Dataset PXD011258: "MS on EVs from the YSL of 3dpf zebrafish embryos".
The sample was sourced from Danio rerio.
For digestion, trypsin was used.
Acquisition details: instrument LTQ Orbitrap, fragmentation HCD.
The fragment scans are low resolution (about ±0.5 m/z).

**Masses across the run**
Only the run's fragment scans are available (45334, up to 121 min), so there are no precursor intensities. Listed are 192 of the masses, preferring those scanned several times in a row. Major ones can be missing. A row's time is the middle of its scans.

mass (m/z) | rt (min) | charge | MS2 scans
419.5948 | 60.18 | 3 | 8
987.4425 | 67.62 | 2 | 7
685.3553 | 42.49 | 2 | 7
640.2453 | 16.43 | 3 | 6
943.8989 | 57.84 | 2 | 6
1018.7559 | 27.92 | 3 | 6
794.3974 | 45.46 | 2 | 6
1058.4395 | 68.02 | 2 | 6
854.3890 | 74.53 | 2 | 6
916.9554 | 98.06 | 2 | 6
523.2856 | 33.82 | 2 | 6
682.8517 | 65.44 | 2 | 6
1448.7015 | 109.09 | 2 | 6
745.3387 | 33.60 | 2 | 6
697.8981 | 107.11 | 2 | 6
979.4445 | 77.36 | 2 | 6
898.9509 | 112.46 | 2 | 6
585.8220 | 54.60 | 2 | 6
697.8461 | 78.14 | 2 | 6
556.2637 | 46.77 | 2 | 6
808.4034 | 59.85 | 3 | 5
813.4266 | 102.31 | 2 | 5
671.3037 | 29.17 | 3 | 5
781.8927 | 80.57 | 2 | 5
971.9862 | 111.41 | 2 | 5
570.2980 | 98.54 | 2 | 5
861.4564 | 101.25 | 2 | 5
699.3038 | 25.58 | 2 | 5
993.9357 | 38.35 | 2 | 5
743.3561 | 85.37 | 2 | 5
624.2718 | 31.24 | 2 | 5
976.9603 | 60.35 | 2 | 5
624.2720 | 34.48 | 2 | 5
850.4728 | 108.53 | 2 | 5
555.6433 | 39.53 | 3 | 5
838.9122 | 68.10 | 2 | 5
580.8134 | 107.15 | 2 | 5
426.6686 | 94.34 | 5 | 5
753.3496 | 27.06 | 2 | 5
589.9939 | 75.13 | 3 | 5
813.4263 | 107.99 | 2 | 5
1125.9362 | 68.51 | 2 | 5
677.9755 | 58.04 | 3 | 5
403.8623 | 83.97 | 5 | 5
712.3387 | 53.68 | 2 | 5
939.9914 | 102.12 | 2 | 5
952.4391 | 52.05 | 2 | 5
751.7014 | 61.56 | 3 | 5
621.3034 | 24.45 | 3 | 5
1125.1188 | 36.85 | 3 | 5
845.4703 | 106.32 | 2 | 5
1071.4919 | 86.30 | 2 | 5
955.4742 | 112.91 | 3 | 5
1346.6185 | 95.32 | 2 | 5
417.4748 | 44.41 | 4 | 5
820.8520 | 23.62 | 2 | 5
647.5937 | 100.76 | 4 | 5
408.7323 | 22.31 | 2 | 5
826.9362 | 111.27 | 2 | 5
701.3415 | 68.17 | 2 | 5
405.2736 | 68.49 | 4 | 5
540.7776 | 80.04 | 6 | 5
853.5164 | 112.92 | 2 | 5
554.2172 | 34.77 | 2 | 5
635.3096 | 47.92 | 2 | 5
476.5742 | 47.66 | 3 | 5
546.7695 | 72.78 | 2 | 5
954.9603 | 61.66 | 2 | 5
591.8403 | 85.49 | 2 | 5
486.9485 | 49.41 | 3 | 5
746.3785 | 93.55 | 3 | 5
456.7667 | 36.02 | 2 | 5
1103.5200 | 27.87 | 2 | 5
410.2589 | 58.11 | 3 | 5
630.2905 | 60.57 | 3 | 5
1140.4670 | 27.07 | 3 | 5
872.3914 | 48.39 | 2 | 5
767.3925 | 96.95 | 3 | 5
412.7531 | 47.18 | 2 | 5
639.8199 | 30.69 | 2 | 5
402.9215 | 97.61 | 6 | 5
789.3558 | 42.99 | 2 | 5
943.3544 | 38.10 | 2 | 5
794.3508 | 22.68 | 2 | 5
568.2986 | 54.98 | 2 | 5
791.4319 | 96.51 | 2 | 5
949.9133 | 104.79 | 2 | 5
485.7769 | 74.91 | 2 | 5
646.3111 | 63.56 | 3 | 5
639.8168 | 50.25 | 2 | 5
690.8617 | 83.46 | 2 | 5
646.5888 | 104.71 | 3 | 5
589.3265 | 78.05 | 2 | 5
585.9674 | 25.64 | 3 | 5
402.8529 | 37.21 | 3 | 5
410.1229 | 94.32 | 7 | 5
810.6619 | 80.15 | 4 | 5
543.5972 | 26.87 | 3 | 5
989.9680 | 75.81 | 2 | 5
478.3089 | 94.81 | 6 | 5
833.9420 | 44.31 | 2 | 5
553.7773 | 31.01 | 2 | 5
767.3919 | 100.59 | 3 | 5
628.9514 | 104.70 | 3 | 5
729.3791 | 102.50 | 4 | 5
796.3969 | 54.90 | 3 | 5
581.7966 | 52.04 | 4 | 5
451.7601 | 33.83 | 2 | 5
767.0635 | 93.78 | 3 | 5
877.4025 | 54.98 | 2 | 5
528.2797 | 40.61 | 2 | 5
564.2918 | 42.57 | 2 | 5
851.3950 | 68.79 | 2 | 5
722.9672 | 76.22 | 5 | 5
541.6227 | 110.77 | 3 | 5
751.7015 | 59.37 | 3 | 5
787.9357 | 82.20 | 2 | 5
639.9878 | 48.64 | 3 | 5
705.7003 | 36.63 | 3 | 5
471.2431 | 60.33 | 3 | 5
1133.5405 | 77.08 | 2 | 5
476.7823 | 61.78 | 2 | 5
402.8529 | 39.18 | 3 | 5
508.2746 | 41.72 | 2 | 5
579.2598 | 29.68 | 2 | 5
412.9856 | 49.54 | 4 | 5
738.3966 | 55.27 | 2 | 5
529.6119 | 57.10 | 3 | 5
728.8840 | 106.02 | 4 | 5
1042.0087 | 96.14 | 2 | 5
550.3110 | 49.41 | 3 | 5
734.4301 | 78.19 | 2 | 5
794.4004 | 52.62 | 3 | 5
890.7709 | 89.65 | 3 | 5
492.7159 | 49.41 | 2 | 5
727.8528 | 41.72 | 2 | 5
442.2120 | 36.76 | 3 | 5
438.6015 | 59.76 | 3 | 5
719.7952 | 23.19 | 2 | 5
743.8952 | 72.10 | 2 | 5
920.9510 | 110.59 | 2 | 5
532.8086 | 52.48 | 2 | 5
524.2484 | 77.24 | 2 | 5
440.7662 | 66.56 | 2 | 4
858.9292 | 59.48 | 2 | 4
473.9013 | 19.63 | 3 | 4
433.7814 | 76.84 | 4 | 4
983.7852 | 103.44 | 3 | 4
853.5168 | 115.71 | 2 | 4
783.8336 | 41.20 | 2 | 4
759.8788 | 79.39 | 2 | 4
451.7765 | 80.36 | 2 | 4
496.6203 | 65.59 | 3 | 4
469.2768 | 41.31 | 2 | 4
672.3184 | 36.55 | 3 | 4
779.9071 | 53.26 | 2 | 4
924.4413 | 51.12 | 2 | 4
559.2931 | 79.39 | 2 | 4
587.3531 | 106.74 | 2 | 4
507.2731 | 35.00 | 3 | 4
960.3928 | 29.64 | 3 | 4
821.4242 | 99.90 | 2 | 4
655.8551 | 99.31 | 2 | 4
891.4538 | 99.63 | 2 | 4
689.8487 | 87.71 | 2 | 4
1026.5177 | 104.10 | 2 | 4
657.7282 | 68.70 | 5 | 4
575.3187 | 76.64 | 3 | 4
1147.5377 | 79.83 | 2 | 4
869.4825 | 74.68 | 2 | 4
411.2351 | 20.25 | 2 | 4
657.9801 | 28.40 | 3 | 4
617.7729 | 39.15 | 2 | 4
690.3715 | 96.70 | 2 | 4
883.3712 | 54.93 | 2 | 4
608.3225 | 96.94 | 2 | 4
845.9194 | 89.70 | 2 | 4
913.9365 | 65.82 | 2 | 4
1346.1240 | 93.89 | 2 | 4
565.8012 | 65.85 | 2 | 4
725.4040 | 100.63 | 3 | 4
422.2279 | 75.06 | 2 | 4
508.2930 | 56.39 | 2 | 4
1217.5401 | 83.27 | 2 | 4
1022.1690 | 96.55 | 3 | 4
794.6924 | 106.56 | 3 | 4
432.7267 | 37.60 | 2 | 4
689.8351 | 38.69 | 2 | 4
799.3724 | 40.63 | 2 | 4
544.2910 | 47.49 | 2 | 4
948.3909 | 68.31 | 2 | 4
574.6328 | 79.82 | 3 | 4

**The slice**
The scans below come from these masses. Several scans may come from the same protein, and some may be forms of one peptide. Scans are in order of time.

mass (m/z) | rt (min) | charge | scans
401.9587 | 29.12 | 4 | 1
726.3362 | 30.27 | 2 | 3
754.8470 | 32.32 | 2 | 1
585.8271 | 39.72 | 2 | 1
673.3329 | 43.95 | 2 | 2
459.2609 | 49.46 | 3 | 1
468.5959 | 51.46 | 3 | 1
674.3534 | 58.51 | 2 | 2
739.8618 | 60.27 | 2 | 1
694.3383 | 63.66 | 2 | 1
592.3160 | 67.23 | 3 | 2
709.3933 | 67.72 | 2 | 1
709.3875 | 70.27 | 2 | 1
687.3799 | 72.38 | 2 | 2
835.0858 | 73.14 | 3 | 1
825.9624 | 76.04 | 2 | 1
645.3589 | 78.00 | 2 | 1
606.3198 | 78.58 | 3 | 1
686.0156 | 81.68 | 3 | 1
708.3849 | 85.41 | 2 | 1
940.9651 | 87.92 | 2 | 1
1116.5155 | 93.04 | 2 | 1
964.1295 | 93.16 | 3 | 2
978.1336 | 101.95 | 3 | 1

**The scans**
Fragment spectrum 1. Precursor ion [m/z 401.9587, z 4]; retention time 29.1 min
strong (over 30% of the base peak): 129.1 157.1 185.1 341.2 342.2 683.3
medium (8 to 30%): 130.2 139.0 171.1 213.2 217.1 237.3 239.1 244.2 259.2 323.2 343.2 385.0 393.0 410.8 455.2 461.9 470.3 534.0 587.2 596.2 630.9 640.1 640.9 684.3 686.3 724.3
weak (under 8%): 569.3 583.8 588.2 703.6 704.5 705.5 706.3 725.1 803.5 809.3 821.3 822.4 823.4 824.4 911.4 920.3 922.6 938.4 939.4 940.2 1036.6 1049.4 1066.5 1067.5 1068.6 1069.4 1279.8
Sequence: VVKEDDVHPMNPPK [high]
Source protein: Myosin, heavy polypeptide 1.1, skeletal muscle (myhz1.1, B8A568)
Fragment annotation: y1-H2O = 129.1, a2 or y3++ = 171.1, y2 = 244.2, y3-H2O = 323.2, y3 = 341.2, b7++ = 393.0, y7++ = 410.8, y4 = 455.2, b8++ = 461.9, y5-NH3 = 569.3, y11-H2O++ = 630.9, y11++ = 640.1, y6 = 683.3, b6 = 686.3, b8 = 922.6

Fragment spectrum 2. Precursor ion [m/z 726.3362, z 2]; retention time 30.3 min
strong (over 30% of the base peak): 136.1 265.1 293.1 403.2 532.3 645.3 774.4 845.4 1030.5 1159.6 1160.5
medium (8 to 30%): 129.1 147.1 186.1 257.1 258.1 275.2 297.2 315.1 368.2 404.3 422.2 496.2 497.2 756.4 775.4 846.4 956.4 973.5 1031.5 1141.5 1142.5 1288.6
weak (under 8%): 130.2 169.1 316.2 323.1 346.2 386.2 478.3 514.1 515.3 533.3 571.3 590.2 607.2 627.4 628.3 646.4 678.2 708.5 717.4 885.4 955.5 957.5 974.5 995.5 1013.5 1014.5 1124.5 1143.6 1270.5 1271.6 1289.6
Sequence: YEEGQAELEGAQK [high]
Source protein: Myosin, heavy polypeptide 1.1, skeletal muscle (myhz1.1, B8A568)
Fragment annotation: y1-H2O = 129.1, y1 = 147.1, y2-H2O = 257.1, y2-NH3 = 258.1, a2 = 265.1, y2 = 275.2, b2 = 293.1, y6++ = 323.1, y3 = 346.2, y4-NH3 = 386.2, y4 = 403.2, y4 iso1 = 404.3, b3 = 422.2, y9-H2O++ = 478.3, y5 = 532.3, y5 iso1 = 533.3, y11-H2O++ = 571.3, b5-NH3 = 590.2, b5 = 607.2, y6-H2O = 627.4, y6-NH3 = 628.3, y6 = 645.3, y6 iso1 = 646.4, b6 = 678.2, parent-H2O++ = 717.4, y7-H2O = 756.4, y7 = 774.4, y7 iso1 = 775.4, y8 = 845.4, y8 iso1 = 846.4, y9-H2O = 955.5, y9-NH3 = 956.4, y9-NH3 iso1 = 957.5, y9 = 973.5, y9 iso1 = 974.5, y10-NH3 = 1013.5, y10-NH3 iso1 = 1014.5, y10 = 1030.5, y10 iso1 = 1031.5, y11-H2O = 1141.5, y11 = 1159.6, y11 iso1 = 1160.5, y12-H2O = 1270.5, y12 = 1288.6, y12 iso1 = 1289.6

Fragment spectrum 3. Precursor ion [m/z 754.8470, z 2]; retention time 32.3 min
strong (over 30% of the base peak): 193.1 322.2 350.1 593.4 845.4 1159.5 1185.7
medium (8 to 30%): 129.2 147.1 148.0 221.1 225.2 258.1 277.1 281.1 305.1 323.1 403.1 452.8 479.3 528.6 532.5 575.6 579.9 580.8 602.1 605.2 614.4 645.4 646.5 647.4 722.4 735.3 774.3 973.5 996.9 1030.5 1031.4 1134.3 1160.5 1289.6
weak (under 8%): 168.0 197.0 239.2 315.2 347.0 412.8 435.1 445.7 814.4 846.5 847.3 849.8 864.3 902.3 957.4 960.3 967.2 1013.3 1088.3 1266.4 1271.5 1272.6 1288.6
Compared with scan 2, the neutral mass is about 57.02 Da heavier. Recurring here: scan 2's y4, y6, y7, y8, y9, y10, y11 and y12. Moved by the same mass: scan 2's b2 to 350.1, b3 to 479.3, b6 to 735.3.
Sequence: [+57.0215]-YEEGQAELEGAQK [medium]
Source protein: Myosin, heavy polypeptide 1.1, skeletal muscle (myhz1.1, B8A568), if the peptide is right
Fragment annotation: y1 = 147.1, a1 = 193.1, b1 = 221.1, y2-NH3 = 258.1, a2 = 322.2, b2 = 350.1, y4 = 403.1, b3 = 479.3, y6 = 645.4, y6 iso1 = 646.5, b5-NH3 = 647.4, b6 = 735.3, y7 = 774.3, y8 = 845.4, y8 iso1 = 846.5, b7-NH3 = 847.3, b7 = 864.3, b8-NH3 = 960.3, y9 = 973.5, y10 = 1030.5, b9-H2O = 1088.3, y11 = 1159.5, y11 iso1 = 1160.5, y12-NH3 = 1271.5, y12-NH3 iso1 = 1272.6, y12 = 1288.6

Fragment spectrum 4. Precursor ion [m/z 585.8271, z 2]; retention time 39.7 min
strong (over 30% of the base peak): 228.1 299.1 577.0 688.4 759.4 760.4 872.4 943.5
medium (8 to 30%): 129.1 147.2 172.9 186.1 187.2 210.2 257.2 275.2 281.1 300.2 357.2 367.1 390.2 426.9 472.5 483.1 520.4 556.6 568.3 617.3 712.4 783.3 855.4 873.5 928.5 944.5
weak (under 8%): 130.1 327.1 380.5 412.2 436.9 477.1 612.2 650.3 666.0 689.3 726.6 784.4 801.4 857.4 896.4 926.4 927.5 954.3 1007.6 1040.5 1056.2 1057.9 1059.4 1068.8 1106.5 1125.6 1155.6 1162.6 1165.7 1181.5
Sequence: [+42.0106]-ANALAANLDKK [fairly high]
Source protein: Myosin, heavy polypeptide 1.1, skeletal muscle (myhz1.1, B8A568)
Fragment annotation: y1-H2O = 129.1, y1 = 147.2, b2-H2O = 210.2, b2 = 228.1, y2-H2O = 257.2, y2 = 275.2, b3-H2O = 281.1, b3 = 299.1, y7++ = 380.5, y3 = 390.2, b4 = 412.2, y8++ = 436.9, y9++ = 472.5, b5 = 483.1, y10-H2O++ = 520.4, parent-H2O++ = 577.0, y5 = 617.3, b7-H2O = 650.3, y6 = 688.4, y6 iso1 = 689.3, y7 = 759.4, y7 iso1 = 760.4, y8-NH3 = 855.4, y8 = 872.4, y8 iso1 = 873.5, b9 = 896.4, y9-NH3 = 926.4, y9 = 943.5, y9 iso1 = 944.5, b10-NH3 = 1007.6, y10-NH3 = 1040.5

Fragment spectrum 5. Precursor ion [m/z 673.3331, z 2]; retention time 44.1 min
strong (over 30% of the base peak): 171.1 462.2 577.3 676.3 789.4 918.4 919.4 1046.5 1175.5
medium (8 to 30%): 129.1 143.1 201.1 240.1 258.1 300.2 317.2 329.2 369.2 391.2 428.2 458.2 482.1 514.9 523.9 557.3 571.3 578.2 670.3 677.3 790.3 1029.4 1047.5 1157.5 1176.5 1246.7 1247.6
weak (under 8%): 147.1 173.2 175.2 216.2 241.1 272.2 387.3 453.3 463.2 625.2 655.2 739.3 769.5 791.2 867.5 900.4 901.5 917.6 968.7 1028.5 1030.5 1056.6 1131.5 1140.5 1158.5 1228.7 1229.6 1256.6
Sequence: VAEQELVDASER [high]
Source protein: Myosin, heavy polypeptide 1.1, skeletal muscle (myhz1.1, B8A568)
Fragment annotation: a2 = 143.1, b2 = 171.1, y1 = 175.2, a3 = 272.2, b3 = 300.2, y3 = 391.2, b4 = 428.2, y4 = 462.2, y4 iso1 = 463.2, y9-H2O++ = 514.9, y9++ = 523.9, b5 = 557.3, y5 = 577.3, y5 iso1 = 578.2, b6 = 670.3, y6 = 676.3, y6 iso1 = 677.3, b7 = 769.5, y7 = 789.4, y7 iso1 = 790.3, b8-NH3 = 867.5, y8-H2O = 900.4, y8 = 918.4, y8 iso1 = 919.4, y9-H2O = 1028.5, y9-NH3 = 1029.4, y9-NH3 iso1 = 1030.5, y9 = 1046.5, y9 iso1 = 1047.5, y10-H2O = 1157.5, y10 = 1175.5, y10 iso1 = 1176.5, y11-NH3 = 1229.6, y11 = 1246.7, y11 iso1 = 1247.6

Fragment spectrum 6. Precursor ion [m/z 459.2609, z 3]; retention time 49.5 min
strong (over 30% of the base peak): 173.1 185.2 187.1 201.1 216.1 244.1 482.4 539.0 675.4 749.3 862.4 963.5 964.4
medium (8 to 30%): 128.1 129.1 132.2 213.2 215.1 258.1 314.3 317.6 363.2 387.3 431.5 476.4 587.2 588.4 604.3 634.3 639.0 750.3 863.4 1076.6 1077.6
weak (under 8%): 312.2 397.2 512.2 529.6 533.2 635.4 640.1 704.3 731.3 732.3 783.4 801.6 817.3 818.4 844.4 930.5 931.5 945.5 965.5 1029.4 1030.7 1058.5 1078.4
Sequence: VTVITLDTKEEK [high]
Source protein: Myosin, heavy polypeptide 1.1, skeletal muscle (myhz1.1, B8A568)
Fragment annotation: a2 = 173.1, b2 = 201.1, y2-H2O = 258.1, b6++ = 314.3, y5++ = 317.6, b7-H2O++ or b7-NH3++ = 363.2, y7++ = 431.5, y8++ = 482.4, y4 = 533.2, y9++ = 539.0, y10++ = 588.4, y5 = 634.3, y5 iso1 = 635.4, y11++ = 639.0, y6-H2O = 731.3, y6 = 749.3, y6 iso1 = 750.3, y7-H2O = 844.4, y7 = 862.4, y7 iso1 = 863.4, y8-H2O = 945.5, y8 = 963.5, y8 iso1 = 964.4, y9 = 1076.6, y9 iso1 = 1077.6

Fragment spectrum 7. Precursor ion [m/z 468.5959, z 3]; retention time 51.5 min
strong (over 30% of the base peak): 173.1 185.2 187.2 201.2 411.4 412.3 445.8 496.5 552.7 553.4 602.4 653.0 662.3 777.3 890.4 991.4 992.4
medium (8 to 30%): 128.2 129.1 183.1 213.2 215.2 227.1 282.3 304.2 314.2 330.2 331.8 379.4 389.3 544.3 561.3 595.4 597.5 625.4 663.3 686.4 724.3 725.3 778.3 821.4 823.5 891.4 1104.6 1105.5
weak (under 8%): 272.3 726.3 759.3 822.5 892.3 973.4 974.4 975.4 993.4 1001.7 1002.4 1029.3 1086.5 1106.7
Sequence: VTVITLDTKEER [high]
Source protein: a variant or close relative of Myosin, heavy polypeptide 1.1, skeletal muscle (myhz1.1, B8A568)
Fragment annotation: a2 = 173.1, b2-H2O = 183.1, b2 = 201.2, b3-H2O = 282.3, y2 = 304.2, b6++ = 314.2, y5++ = 331.8, y6++ = 389.3, y7++ = 445.8, y8++ = 496.5, y9++ = 552.7, y4 = 561.3, y10++ = 602.4, y11++ = 653.0, y5 = 662.3, y5 iso1 = 663.3, y6-H2O = 759.3, y6 = 777.3, y6 iso1 = 778.3, y7 = 890.4, y7 iso1 = 891.4, y8-H2O = 973.4, y8 = 991.4, y8 iso1 = 992.4, y9-H2O = 1086.5, y9 = 1104.6, y9 iso1 = 1105.5

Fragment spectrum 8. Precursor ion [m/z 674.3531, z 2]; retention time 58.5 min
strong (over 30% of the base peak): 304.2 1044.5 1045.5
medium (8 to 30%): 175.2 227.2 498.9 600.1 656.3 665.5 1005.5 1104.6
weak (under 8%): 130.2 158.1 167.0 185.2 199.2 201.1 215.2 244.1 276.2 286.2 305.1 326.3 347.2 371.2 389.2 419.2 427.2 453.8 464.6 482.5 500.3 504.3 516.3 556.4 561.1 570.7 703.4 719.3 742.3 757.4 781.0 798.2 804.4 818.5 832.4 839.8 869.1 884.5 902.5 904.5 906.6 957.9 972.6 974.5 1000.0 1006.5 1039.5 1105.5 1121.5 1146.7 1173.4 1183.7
Sequence: SRVTFQLPDER [high]
Source protein: Myosin, heavy polypeptide 1.1, skeletal muscle (myhz1.1, B8A568)
Fragment annotation: y1-NH3 = 158.1, y1 = 175.2, b2-NH3 = 227.2, b2 = 244.1, y2-H2O = 286.2, y2 = 304.2, b3-NH3 = 326.3, y3 = 419.2, b4-NH3 = 427.2, y4 = 516.3, parent-H2O++ = 665.5, b6 = 719.3, y6 = 757.4, b7 = 832.4, y7 = 904.5, y8 = 1005.5, y8 iso1 = 1006.5, b9 = 1044.5, b9 iso1 = 1045.5, y9 = 1104.6, y9 iso1 = 1105.5, b10 = 1173.4

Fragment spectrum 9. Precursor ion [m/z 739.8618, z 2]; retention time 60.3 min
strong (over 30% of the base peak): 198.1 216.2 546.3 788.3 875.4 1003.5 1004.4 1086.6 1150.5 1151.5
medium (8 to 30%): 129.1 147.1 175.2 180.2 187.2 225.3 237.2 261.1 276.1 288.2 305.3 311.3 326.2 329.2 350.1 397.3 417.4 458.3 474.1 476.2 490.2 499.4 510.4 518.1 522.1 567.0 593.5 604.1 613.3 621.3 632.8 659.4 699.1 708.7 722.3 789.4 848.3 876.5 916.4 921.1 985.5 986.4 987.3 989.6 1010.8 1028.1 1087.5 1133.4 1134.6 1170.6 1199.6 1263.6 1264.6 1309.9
Sequence: NTLM[+15.9949]QSEIEELR [high]
Source protein: Myosin, heavy polypeptide 1.1, skeletal muscle (myhz1.1, B8A568)
Fragment annotation: y1 = 175.2, b2-H2O = 198.1, b2 = 216.2, y2 = 288.2, b3 = 329.2, b4-H2O = 458.3, b4 = 476.2, y4 = 546.3, y5 = 659.4, y6 = 788.3, y7 = 875.4, y7 iso1 = 876.5, b8-NH3 = 916.4, y8-H2O = 985.5, y8 = 1003.5, y8 iso1 = 1004.4, y9 = 1150.5, y10 = 1263.6, y10 iso1 = 1264.6

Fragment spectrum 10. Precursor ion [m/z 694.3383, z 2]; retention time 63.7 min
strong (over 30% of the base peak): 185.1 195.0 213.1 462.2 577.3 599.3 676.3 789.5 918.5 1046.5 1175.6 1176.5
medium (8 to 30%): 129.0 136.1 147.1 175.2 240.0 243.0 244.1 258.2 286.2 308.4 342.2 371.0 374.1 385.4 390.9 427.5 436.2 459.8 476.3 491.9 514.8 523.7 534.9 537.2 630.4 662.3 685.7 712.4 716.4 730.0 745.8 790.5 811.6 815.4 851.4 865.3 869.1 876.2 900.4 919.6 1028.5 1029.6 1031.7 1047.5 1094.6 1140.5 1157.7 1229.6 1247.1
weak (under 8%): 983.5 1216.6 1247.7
Against scan 5, this peptide measures about 42.01 Da heavier. Recurring here: scan 5's y1, y4, y5, y6, y7, y8, y9 and y10. Moved by the same mass: scan 5's b2 to 213.1, b3 to 342.2, b5 to 599.3, b6 to 712.4.
Sequence: [+42.0106]-VAEQELVDASER [fairly high]
Source protein: Myosin, heavy polypeptide 1.1, skeletal muscle (myhz1.1, B8A568)
Fragment annotation: y1 = 175.2, a2 = 185.1, b2-H2O = 195.0, b2 = 213.1, b3 = 342.2, y3-NH3 = 374.1, y8++ = 459.8, y4 = 462.2, y5 = 577.3, b5 = 599.3, y6 = 676.3, b6 = 712.4, y7 = 789.5, y7 iso1 = 790.5, y8-H2O = 900.4, y8 = 918.5, y8 iso1 = 919.6, y9-H2O = 1028.5, y9 = 1046.5, y9 iso1 = 1047.5, y10 = 1175.6, y10 iso1 = 1176.5, y11-NH3 = 1229.6

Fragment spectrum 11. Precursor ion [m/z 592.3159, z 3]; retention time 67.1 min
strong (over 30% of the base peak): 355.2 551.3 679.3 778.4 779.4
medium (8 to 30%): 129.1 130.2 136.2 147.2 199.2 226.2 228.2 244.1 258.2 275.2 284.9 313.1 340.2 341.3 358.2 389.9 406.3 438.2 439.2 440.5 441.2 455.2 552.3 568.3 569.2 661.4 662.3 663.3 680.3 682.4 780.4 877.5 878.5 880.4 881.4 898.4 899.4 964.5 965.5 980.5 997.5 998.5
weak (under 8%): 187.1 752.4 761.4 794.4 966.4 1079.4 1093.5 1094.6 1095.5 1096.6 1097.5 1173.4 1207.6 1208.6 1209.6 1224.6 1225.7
Sequence: NKDPLNESVVQLYQK [high]
Source protein: Myosin, heavy polypeptide 1.1, skeletal muscle (myhz1.1, B8A568)
Fragment annotation: y1-H2O = 129.1, immonium Y = 136.2, y1 = 147.2, b2-NH3 = 226.2, b4++ = 228.2, y2-NH3 = 258.2, y2 = 275.2, y5++ or b3-H2O = 340.2, b3 = 358.2, y6++ = 389.9, b7++ = 406.3, y3 = 438.2, b4 = 455.2, y4 = 551.3, b5 = 568.3, y5-NH3 = 662.3, y5-NH3 iso1 = 663.3, y5 = 679.3, b6 = 682.4, y6-NH3 = 761.4, y6 = 778.4, b7-NH3 = 794.4, y7 = 877.5, b8-H2O = 880.4, b8-NH3 = 881.4, b8 = 898.4, y8 = 964.5, b9 = 997.5, y9 = 1093.5, y10 = 1207.6, y10 iso1 = 1208.6, b11 = 1224.6, b11 iso1 = 1225.7

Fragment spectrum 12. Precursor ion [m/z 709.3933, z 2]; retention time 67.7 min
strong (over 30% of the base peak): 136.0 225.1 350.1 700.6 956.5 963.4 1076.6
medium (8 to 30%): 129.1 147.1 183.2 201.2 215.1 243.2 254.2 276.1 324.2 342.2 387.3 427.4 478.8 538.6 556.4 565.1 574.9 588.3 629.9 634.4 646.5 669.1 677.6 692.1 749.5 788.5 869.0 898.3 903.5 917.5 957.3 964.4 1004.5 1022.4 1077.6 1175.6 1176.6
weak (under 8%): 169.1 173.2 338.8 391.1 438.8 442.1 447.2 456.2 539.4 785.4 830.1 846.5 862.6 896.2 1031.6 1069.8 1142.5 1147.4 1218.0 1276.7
Compared with scan 6, the neutral mass is about 42.01 Da heavier. Shared peaks include scan 6's y5, y6, y7, y8, y9 and y10++. Moved by the same mass: scan 6's b2 to 243.2.
Sequence: [+42.0106]-VTVITLDTKEEK [medium]
Source protein: Myosin, heavy polypeptide 1.1, skeletal muscle (myhz1.1, B8A568), if the peptide is right
Fragment annotation: y1-H2O = 129.1, y1 = 147.1, a2 = 215.1, b2-H2O = 225.1, b2 = 243.2, y2 = 276.1, b3-H2O = 324.2, b3 = 342.2, y3-H2O = 387.3, b5 = 556.4, y10++ = 588.3, y11-H2O++ = 629.9, y5 = 634.4, parent-H2O++ = 700.6, y6 = 749.5, y7 = 862.6, y8 = 963.4, y8 iso1 = 964.4, y9 = 1076.6, y9 iso1 = 1077.6, b10 = 1142.5, y10 = 1175.6, y10 iso1 = 1176.6, y11 = 1276.7

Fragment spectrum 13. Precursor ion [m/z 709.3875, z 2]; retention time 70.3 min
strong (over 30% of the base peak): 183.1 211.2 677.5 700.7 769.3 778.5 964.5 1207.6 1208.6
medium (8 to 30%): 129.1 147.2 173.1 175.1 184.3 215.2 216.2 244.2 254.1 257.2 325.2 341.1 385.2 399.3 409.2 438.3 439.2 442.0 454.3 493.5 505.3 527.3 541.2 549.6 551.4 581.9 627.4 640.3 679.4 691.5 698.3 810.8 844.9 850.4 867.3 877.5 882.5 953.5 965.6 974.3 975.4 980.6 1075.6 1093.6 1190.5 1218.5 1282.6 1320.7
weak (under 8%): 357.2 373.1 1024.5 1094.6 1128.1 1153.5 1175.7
Against scan 11, the neutral mass is about 357.17 Da lighter. Recurring here: that scan's y3, y4, y5, y6, y7, y8, y9 and y10. Moved by the same mass: scan 11's b5 to 211.2 (b2 here), b6 to 325.2 (b3 here), b8 to 541.2 (b5 here), b9 to 640.3 (b6 here).
Sequence: PLNESVVQLYQK [high]
Source protein: Myosin, heavy polypeptide 1.1, skeletal muscle (myhz1.1, B8A568)
Fragment annotation: y1 = 147.2, a2 = 183.1, b2 = 211.2, y2-H2O = 257.2, b3 = 325.2, y3 = 438.3, y7++ = 439.2, b4 = 454.3, b5 = 541.2, y4 = 551.4, b6 = 640.3, y5 = 679.4, parent-H2O++ = 700.7, y6 = 778.5, b8-NH3 = 850.4, y7 = 877.5, y8 = 964.5, y8 iso1 = 965.6, b9 = 980.6, y9-H2O = 1075.6, y9 = 1093.6, y9 iso1 = 1094.6, y10 = 1207.6, y10 iso1 = 1208.6, y11 = 1320.7

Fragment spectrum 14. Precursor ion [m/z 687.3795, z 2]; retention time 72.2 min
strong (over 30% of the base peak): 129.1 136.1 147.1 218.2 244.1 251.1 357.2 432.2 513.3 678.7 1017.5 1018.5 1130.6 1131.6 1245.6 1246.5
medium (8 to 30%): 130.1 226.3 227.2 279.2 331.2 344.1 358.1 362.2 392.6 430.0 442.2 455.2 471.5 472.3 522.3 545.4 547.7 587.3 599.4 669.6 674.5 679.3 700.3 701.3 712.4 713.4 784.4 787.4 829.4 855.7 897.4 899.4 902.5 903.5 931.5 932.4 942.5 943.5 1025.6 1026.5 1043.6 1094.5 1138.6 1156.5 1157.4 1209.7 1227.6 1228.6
Sequence: KDIDDLELTLAK [very low]; else KDIDDLEITLAK [very low]; else KDLDDLEITLAK [very low]
The I/L forms fit the peaks equally well.
Source protein: Myosin, heavy polypeptide 1.1, skeletal muscle (myhz1.1, B8A568)
Fragment annotation for the leading candidate: y1-H2O = 129.1, y1 = 147.1, y2 = 218.2, b2 = 244.1, y3 = 331.2, b3 = 357.2, y4 = 432.2, b4-NH3 = 455.2, b4 = 472.3, b9++ = 522.3, y5 = 545.4, b5 = 587.3, y6 = 674.5, parent-H2O++ = 678.7, b6 = 700.3, y7 = 787.4, b7 = 829.4, y8 = 902.5, y8 iso1 = 903.5, b8 = 942.5, b8 iso1 = 943.5, y9 = 1017.5, y9 iso1 = 1018.5, b9-H2O = 1025.6, b9 = 1043.6, y10 = 1130.6, y10 iso1 = 1131.6, b10-H2O = 1138.6, b10 = 1156.5, b11-H2O = 1209.7, b11 = 1227.6, y11 = 1245.6, y11 iso1 = 1246.5

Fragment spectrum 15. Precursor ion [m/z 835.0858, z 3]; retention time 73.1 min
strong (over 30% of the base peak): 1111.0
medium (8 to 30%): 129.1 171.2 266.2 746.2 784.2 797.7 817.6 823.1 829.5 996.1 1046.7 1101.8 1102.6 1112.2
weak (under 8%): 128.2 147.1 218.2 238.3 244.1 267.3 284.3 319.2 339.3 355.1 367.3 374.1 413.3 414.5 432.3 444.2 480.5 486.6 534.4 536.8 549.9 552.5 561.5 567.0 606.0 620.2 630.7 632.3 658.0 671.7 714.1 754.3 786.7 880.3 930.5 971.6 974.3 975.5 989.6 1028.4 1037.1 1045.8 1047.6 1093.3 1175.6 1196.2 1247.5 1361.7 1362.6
Sequence: [+42.0106]-LKETTERLEDEEEINAELTAK [fairly high]
Source protein: Myosin, heavy polypeptide 1.1, skeletal muscle (myhz1.1, B8A568)
Fragment annotation: a1 = 128.2, y1-H2O = 129.1, y1 = 147.1, y2 = 218.2, b2-H2O = 266.2, b2 = 284.3, y3 = 319.2, b3 = 413.3, y4 = 432.3, y5 = 561.5, y6 = 632.3, y13++ or y7 = 746.2, b13++ = 823.1, parent-H2O+++ = 829.5, y9-NH3 = 971.6, b18++ = 1093.3, y19-H2O++ = 1101.8, y19++ = 1111.0, y12 = 1361.7

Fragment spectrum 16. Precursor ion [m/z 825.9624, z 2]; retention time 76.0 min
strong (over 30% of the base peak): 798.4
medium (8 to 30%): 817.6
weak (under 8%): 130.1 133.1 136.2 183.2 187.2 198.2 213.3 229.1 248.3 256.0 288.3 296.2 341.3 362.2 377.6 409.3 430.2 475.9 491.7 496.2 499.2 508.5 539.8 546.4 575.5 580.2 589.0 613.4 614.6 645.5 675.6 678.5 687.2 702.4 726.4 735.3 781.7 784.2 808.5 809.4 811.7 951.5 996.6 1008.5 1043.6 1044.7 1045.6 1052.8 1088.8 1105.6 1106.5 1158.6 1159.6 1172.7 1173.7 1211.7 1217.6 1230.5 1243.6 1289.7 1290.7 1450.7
Sequence: [+26.0157]-VGLLHSQNTSLINTK [low]; else [+26.0157]-VGLLHSQNTSLLNTK [low]
The I/L forms fit the peaks equally well.
Source protein: Myosin, heavy polypeptide 1.1, skeletal muscle (myhz1.1, B8A568)
Fragment annotation for the leading candidate: y1-NH3 = 130.1, b2 = 183.2, y2 = 248.3, b3 = 296.2, y3 = 362.2, b4 = 409.3, b5 = 546.4, y6 = 675.6, y12++ = 678.5, y10 = 1105.6, b11-H2O = 1158.6, b11-NH3 = 1159.6, b12 = 1289.7, b12 iso1 = 1290.7

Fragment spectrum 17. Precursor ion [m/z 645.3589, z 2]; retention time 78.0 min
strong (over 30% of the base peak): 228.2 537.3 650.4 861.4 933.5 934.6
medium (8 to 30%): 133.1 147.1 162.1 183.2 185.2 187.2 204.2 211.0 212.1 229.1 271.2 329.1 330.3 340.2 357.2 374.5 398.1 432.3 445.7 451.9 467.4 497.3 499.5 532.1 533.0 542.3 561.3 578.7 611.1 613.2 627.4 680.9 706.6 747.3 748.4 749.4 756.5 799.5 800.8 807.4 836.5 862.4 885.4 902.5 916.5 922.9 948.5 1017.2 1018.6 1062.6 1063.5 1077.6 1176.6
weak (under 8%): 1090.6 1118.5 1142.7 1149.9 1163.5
Sequence: LNEPSVLYNLK [high]
Source protein: Myosin, heavy polypeptide 1.1, skeletal muscle (myhz1.1, B8A568)
Fragment annotation: y1 = 147.1, b2-NH3 = 211.0, b2 = 228.2, a3 = 329.1, b3-NH3 = 340.2, b3 = 357.2, y8++ = 467.4, y9++ = 532.1, y4 = 537.3, y5 = 650.4, y7 = 836.5, b8 = 916.5, y8 = 933.5, y8 iso1 = 934.6, y9 = 1062.6, y9 iso1 = 1063.5, y10 = 1176.6

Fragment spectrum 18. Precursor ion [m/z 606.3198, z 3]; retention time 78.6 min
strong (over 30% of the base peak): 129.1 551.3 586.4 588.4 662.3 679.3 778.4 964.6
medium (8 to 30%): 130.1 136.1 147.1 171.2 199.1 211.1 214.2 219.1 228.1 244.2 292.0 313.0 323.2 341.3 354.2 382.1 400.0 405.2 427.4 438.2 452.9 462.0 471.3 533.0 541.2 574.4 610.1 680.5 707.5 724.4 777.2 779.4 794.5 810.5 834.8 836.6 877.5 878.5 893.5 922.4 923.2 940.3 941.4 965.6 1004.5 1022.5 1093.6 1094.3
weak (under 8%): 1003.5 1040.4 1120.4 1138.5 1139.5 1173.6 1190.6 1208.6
Sequence: [+42.0106]-NKDPLNESVVQLYQK [low]
Source protein: Myosin, heavy polypeptide 1.1, skeletal muscle (myhz1.1, B8A568), if the peptide is right
Fragment annotation: y1-H2O or a1 = 129.1, immonium Y = 136.1, y1 = 147.1, b3-H2O = 382.1, b7++ = 427.4, y3 = 438.2, y4 = 551.3, y5-NH3 = 662.3, y5 = 679.3, y5 iso1 = 680.5, b6 = 724.4, y6 = 778.4, y6 iso1 = 779.4, y7 = 877.5, y7 iso1 = 878.5, b8-H2O = 922.4, b8-H2O iso1 = 923.2, b8 = 940.3, b8 iso1 = 941.4, y8 = 964.6, y8 iso1 = 965.6, b9-NH3 = 1022.5, y9 = 1093.6, b10-H2O = 1120.4, b10 = 1138.5, b10 iso1 = 1139.5, y10-NH3 = 1190.6

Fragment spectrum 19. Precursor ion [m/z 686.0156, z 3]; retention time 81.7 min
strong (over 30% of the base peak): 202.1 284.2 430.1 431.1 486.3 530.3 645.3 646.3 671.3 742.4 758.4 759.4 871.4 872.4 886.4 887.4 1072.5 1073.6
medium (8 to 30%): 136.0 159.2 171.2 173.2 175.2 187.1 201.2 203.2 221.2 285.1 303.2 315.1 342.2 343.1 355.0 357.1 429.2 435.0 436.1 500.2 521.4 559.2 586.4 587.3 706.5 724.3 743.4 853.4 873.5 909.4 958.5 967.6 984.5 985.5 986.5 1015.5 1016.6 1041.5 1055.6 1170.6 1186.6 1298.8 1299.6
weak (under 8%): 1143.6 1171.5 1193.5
Sequence: [+42.0106]-KQADSVAELGEQIDNLQR [medium]
Source protein: Myosin, heavy polypeptide 1.1, skeletal muscle (myhz1.1, B8A568), if the peptide is right
Fragment annotation: b1 = 171.2, y1 = 175.2, y2 = 303.2, a3 = 342.2, b10++ = 521.4, y4 = 530.3, y5 = 645.3, y5 iso1 = 646.3, b6 = 671.3, b13++ = 706.5, b7-H2O = 724.3, b7 = 742.4, b7 iso1 = 743.4, y6 = 758.4, b8-H2O = 853.4, b8 = 871.4, y7 = 886.4, b9 = 984.5, y8 = 1015.5, b10 = 1041.5, y9 = 1072.5, b11 = 1170.6, b11 iso1 = 1171.5, b12 = 1298.8

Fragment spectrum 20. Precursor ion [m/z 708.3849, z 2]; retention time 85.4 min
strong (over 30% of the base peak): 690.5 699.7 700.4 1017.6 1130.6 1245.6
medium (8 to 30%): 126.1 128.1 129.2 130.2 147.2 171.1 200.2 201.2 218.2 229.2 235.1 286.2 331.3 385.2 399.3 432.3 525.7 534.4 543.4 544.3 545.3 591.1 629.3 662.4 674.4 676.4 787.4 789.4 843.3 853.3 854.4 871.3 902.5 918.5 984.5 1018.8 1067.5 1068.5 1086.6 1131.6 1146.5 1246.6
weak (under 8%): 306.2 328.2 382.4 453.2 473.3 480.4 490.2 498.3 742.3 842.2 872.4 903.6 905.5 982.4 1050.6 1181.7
Sequence: [+42.0106]-KDIDDLELTLAK [medium]
Source protein: Myosin, heavy polypeptide 1.1, skeletal muscle (myhz1.1, B8A568), if the peptide is right
Fragment annotation: y1 = 147.2, b1 = 171.1, y2-H2O = 200.2, y2 = 218.2, b2 = 286.2, y3 = 331.3, b3 = 399.3, y4 = 432.3, b9++ = 543.4, y5 = 545.3, b5 = 629.3, y6 = 674.4, parent-H2O++ = 699.7, b6 = 742.3, y7 = 787.4, b7-H2O = 853.3, b7-NH3 = 854.4, b7 = 871.3, b7 iso1 = 872.4, y8 = 902.5, y8 iso1 = 903.6, b8 = 984.5, y9 = 1017.6, b9-H2O = 1067.5, y10 = 1130.6, y10 iso1 = 1131.6, b10-NH3 = 1181.7, y11 = 1245.6, y11 iso1 = 1246.6

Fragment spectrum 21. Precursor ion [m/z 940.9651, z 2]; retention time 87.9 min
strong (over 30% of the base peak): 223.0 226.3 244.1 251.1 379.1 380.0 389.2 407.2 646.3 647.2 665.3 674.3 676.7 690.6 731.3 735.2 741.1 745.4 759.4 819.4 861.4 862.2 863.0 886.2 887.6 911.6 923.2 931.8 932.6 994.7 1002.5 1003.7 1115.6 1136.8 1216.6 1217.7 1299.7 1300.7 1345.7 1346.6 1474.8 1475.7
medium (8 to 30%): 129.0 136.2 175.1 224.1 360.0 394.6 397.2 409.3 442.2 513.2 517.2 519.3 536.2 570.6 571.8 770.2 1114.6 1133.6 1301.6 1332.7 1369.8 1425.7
Sequence: [+42.0106]-NSYEETLDQLETLKR [fairly high]
Source protein: Myosin, heavy polypeptide 1.1, skeletal muscle (myhz1.1, B8A568)
Fragment annotation: a1 = 129.0, immonium Y = 136.2, y1 = 175.1, b2 = 244.1, a3 = 379.1, b3-H2O = 389.2, b3 = 407.2, y4 = 517.2, b4-NH3 = 519.3, b4 = 536.2, y5 = 646.3, b5-H2O = 647.2, b5 = 665.3, y6 = 759.4, y13++ = 819.4, b7-H2O = 861.4, y14++ = 863.0, y7 = 887.6, parent-H2O++ = 931.8, y8 = 1002.5, y8 iso1 = 1003.7, y9 = 1115.6, y10 = 1216.6, y10 iso1 = 1217.7, y11 = 1345.7, y11 iso1 = 1346.6, y12 = 1474.8, y12 iso1 = 1475.7

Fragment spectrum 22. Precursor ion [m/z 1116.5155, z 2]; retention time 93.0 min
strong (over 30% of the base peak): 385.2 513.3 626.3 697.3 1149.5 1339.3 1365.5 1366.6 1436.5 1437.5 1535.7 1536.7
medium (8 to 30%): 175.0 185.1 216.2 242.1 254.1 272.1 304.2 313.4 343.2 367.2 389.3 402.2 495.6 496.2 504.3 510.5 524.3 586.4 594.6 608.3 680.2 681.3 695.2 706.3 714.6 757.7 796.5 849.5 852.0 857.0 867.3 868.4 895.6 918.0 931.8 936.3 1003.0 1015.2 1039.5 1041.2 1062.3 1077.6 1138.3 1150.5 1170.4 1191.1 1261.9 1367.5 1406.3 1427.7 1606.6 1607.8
Sequence: [+42.0106]-NDLQLAVASESENLSDAEER [medium]
Source protein: Myosin, heavy polypeptide 1.1, skeletal muscle (myhz1.1, B8A568), if the peptide is right
Fragment annotation: y1 = 175.0, b2-H2O = 254.1, b2 = 272.1, y2 = 304.2, b3-H2O = 367.2, b3 = 385.2, b4-NH3 = 496.2, y4 = 504.3, b4 = 513.3, b5-H2O = 608.3, b5 = 626.3, b6-NH3 = 680.2, b6 = 697.3, y6 = 706.3, b7 = 796.5, b8-H2O = 849.5, b8 = 867.3, b8 iso1 = 868.4, y9 = 1062.3, y10 = 1149.5, y10 iso1 = 1150.5, b11 = 1170.4, y12 = 1365.5, y12 iso1 = 1366.6, y13 = 1436.5, y13 iso1 = 1437.5, y14 = 1535.7, y14 iso1 = 1536.7, y15 = 1606.6

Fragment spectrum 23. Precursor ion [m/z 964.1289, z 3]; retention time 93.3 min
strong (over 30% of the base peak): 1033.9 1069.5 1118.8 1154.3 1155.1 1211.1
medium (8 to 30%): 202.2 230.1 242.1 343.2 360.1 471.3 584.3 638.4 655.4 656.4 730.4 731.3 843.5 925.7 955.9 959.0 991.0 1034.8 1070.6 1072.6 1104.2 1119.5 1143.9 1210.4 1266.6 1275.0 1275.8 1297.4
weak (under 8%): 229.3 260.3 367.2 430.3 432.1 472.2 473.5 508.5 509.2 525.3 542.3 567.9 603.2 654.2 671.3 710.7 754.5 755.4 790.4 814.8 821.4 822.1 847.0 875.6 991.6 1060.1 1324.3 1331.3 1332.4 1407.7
Sequence: NDLQLAVASESENLSDAEERC[+57.0215]EGLIK [high]
Source protein: Myosin, heavy polypeptide 1.1, skeletal muscle (myhz1.1, B8A568)
Fragment annotation: a2 = 202.2, b2 = 230.1, y2 = 260.3, b3 = 343.2, y4 = 430.3, b4 = 471.3, y5-NH3 = 542.3, b5 = 584.3, b6-NH3 = 638.4, b6 = 655.4, b7 = 754.5, y7 = 875.6, y16++ = 925.7, y18++ = 1033.9, y19-H2O++ = 1060.1, y19++ = 1069.5, y20++ = 1118.8, y21++ = 1154.3, y22++ = 1210.4, y23++ = 1275.0, y24++ = 1331.3

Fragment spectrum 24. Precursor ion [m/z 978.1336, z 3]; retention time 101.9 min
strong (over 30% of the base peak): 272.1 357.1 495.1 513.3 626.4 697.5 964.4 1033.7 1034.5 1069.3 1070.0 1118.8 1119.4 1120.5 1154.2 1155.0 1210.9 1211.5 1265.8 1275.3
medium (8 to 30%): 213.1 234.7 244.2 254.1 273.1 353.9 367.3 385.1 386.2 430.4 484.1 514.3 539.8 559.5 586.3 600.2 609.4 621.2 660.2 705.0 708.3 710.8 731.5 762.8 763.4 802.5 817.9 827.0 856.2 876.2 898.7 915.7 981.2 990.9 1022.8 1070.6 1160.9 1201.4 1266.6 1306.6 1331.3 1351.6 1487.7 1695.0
Sequence: [+42.0106]-NDLQLAVASESENLSDAEERC[+57.0215]EGLIK [very low]
Source protein: Myosin, heavy polypeptide 1.1, skeletal muscle (myhz1.1, B8A568), if the peptide is right
Fragment annotation: a2 = 244.2, b2-H2O = 254.1, b2 = 272.1, a3 = 357.1, b3-H2O = 367.3, b3 = 385.1, y4 = 430.4, b4 = 513.3, y5 = 559.5, b5-NH3 = 609.4, b5 = 626.4, b6 = 697.5, y14++ = 817.9, b16-H2O++ = 856.2, y17-H2O++ = 981.2, y18++ = 1033.7, y19++ = 1069.3, y20++ = 1118.8, y21++ = 1154.2, y22++ = 1210.9, y23-H2O++ = 1265.8, y24++ = 1331.3

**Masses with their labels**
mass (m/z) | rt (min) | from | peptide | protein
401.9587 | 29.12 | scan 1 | VVKEDDVHPMNPPK | myhz1.1
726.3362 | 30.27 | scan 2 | YEEGQAELEGAQK | myhz1.1
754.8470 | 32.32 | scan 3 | [+57.0215]-YEEGQAELEGAQK (uncertain) | myhz1.1, if the peptide is right
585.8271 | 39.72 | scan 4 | [+42.0106]-ANALAANLDKK | myhz1.1
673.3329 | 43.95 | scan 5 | VAEQELVDASER | myhz1.1
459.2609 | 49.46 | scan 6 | VTVITLDTKEEK | myhz1.1
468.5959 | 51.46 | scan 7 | VTVITLDTKEER | a variant or close relative of myhz1.1
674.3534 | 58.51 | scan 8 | SRVTFQLPDER | myhz1.1
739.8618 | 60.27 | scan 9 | NTLM[+15.9949]QSEIEELR | myhz1.1
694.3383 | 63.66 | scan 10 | [+42.0106]-VAEQELVDASER | myhz1.1
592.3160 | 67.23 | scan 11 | NKDPLNESVVQLYQK | myhz1.1
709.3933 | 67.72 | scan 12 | [+42.0106]-VTVITLDTKEEK (uncertain) | myhz1.1, if the peptide is right
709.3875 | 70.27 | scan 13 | PLNESVVQLYQK | myhz1.1
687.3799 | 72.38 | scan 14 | KDIDDLELTLAK (I or L uncertain) | myhz1.1
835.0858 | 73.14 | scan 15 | [+42.0106]-LKETTERLEDEEEINAELTAK | myhz1.1
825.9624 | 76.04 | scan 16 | [+26.0157]-VGLLHSQNTSLINTK (I or L uncertain) | myhz1.1
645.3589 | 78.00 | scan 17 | LNEPSVLYNLK | myhz1.1
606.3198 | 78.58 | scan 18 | [+42.0106]-NKDPLNESVVQLYQK (only a guess) | myhz1.1, if the peptide is right
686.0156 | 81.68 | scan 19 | [+42.0106]-KQADSVAELGEQIDNLQR (uncertain) | myhz1.1, if the peptide is right
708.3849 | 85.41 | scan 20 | [+42.0106]-KDIDDLELTLAK (uncertain) | myhz1.1, if the peptide is right
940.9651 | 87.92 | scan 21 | [+42.0106]-NSYEETLDQLETLKR | myhz1.1
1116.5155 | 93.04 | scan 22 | [+42.0106]-NDLQLAVASESENLSDAEER (uncertain) | myhz1.1, if the peptide is right
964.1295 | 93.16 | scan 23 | NDLQLAVASESENLSDAEERC[+57.0215]EGLIK | myhz1.1
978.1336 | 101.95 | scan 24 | [+42.0106]-NDLQLAVASESENLSDAEERC[+57.0215]EGLIK (only a guess) | myhz1.1, if the peptide is right

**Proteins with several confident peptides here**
- Scans 1, 2, 4, 5, 6, 7, 8, 9, 10, 11, 13, 14, 15, 16, 17, 21 and 23: 16 peptides of Myosin, heavy polypeptide 1.1, skeletal muscle (myhz1.1, B8A568) or of its close relatives. Scans 3, 12, 18, 19, 20, 22 and 24 may belong here too.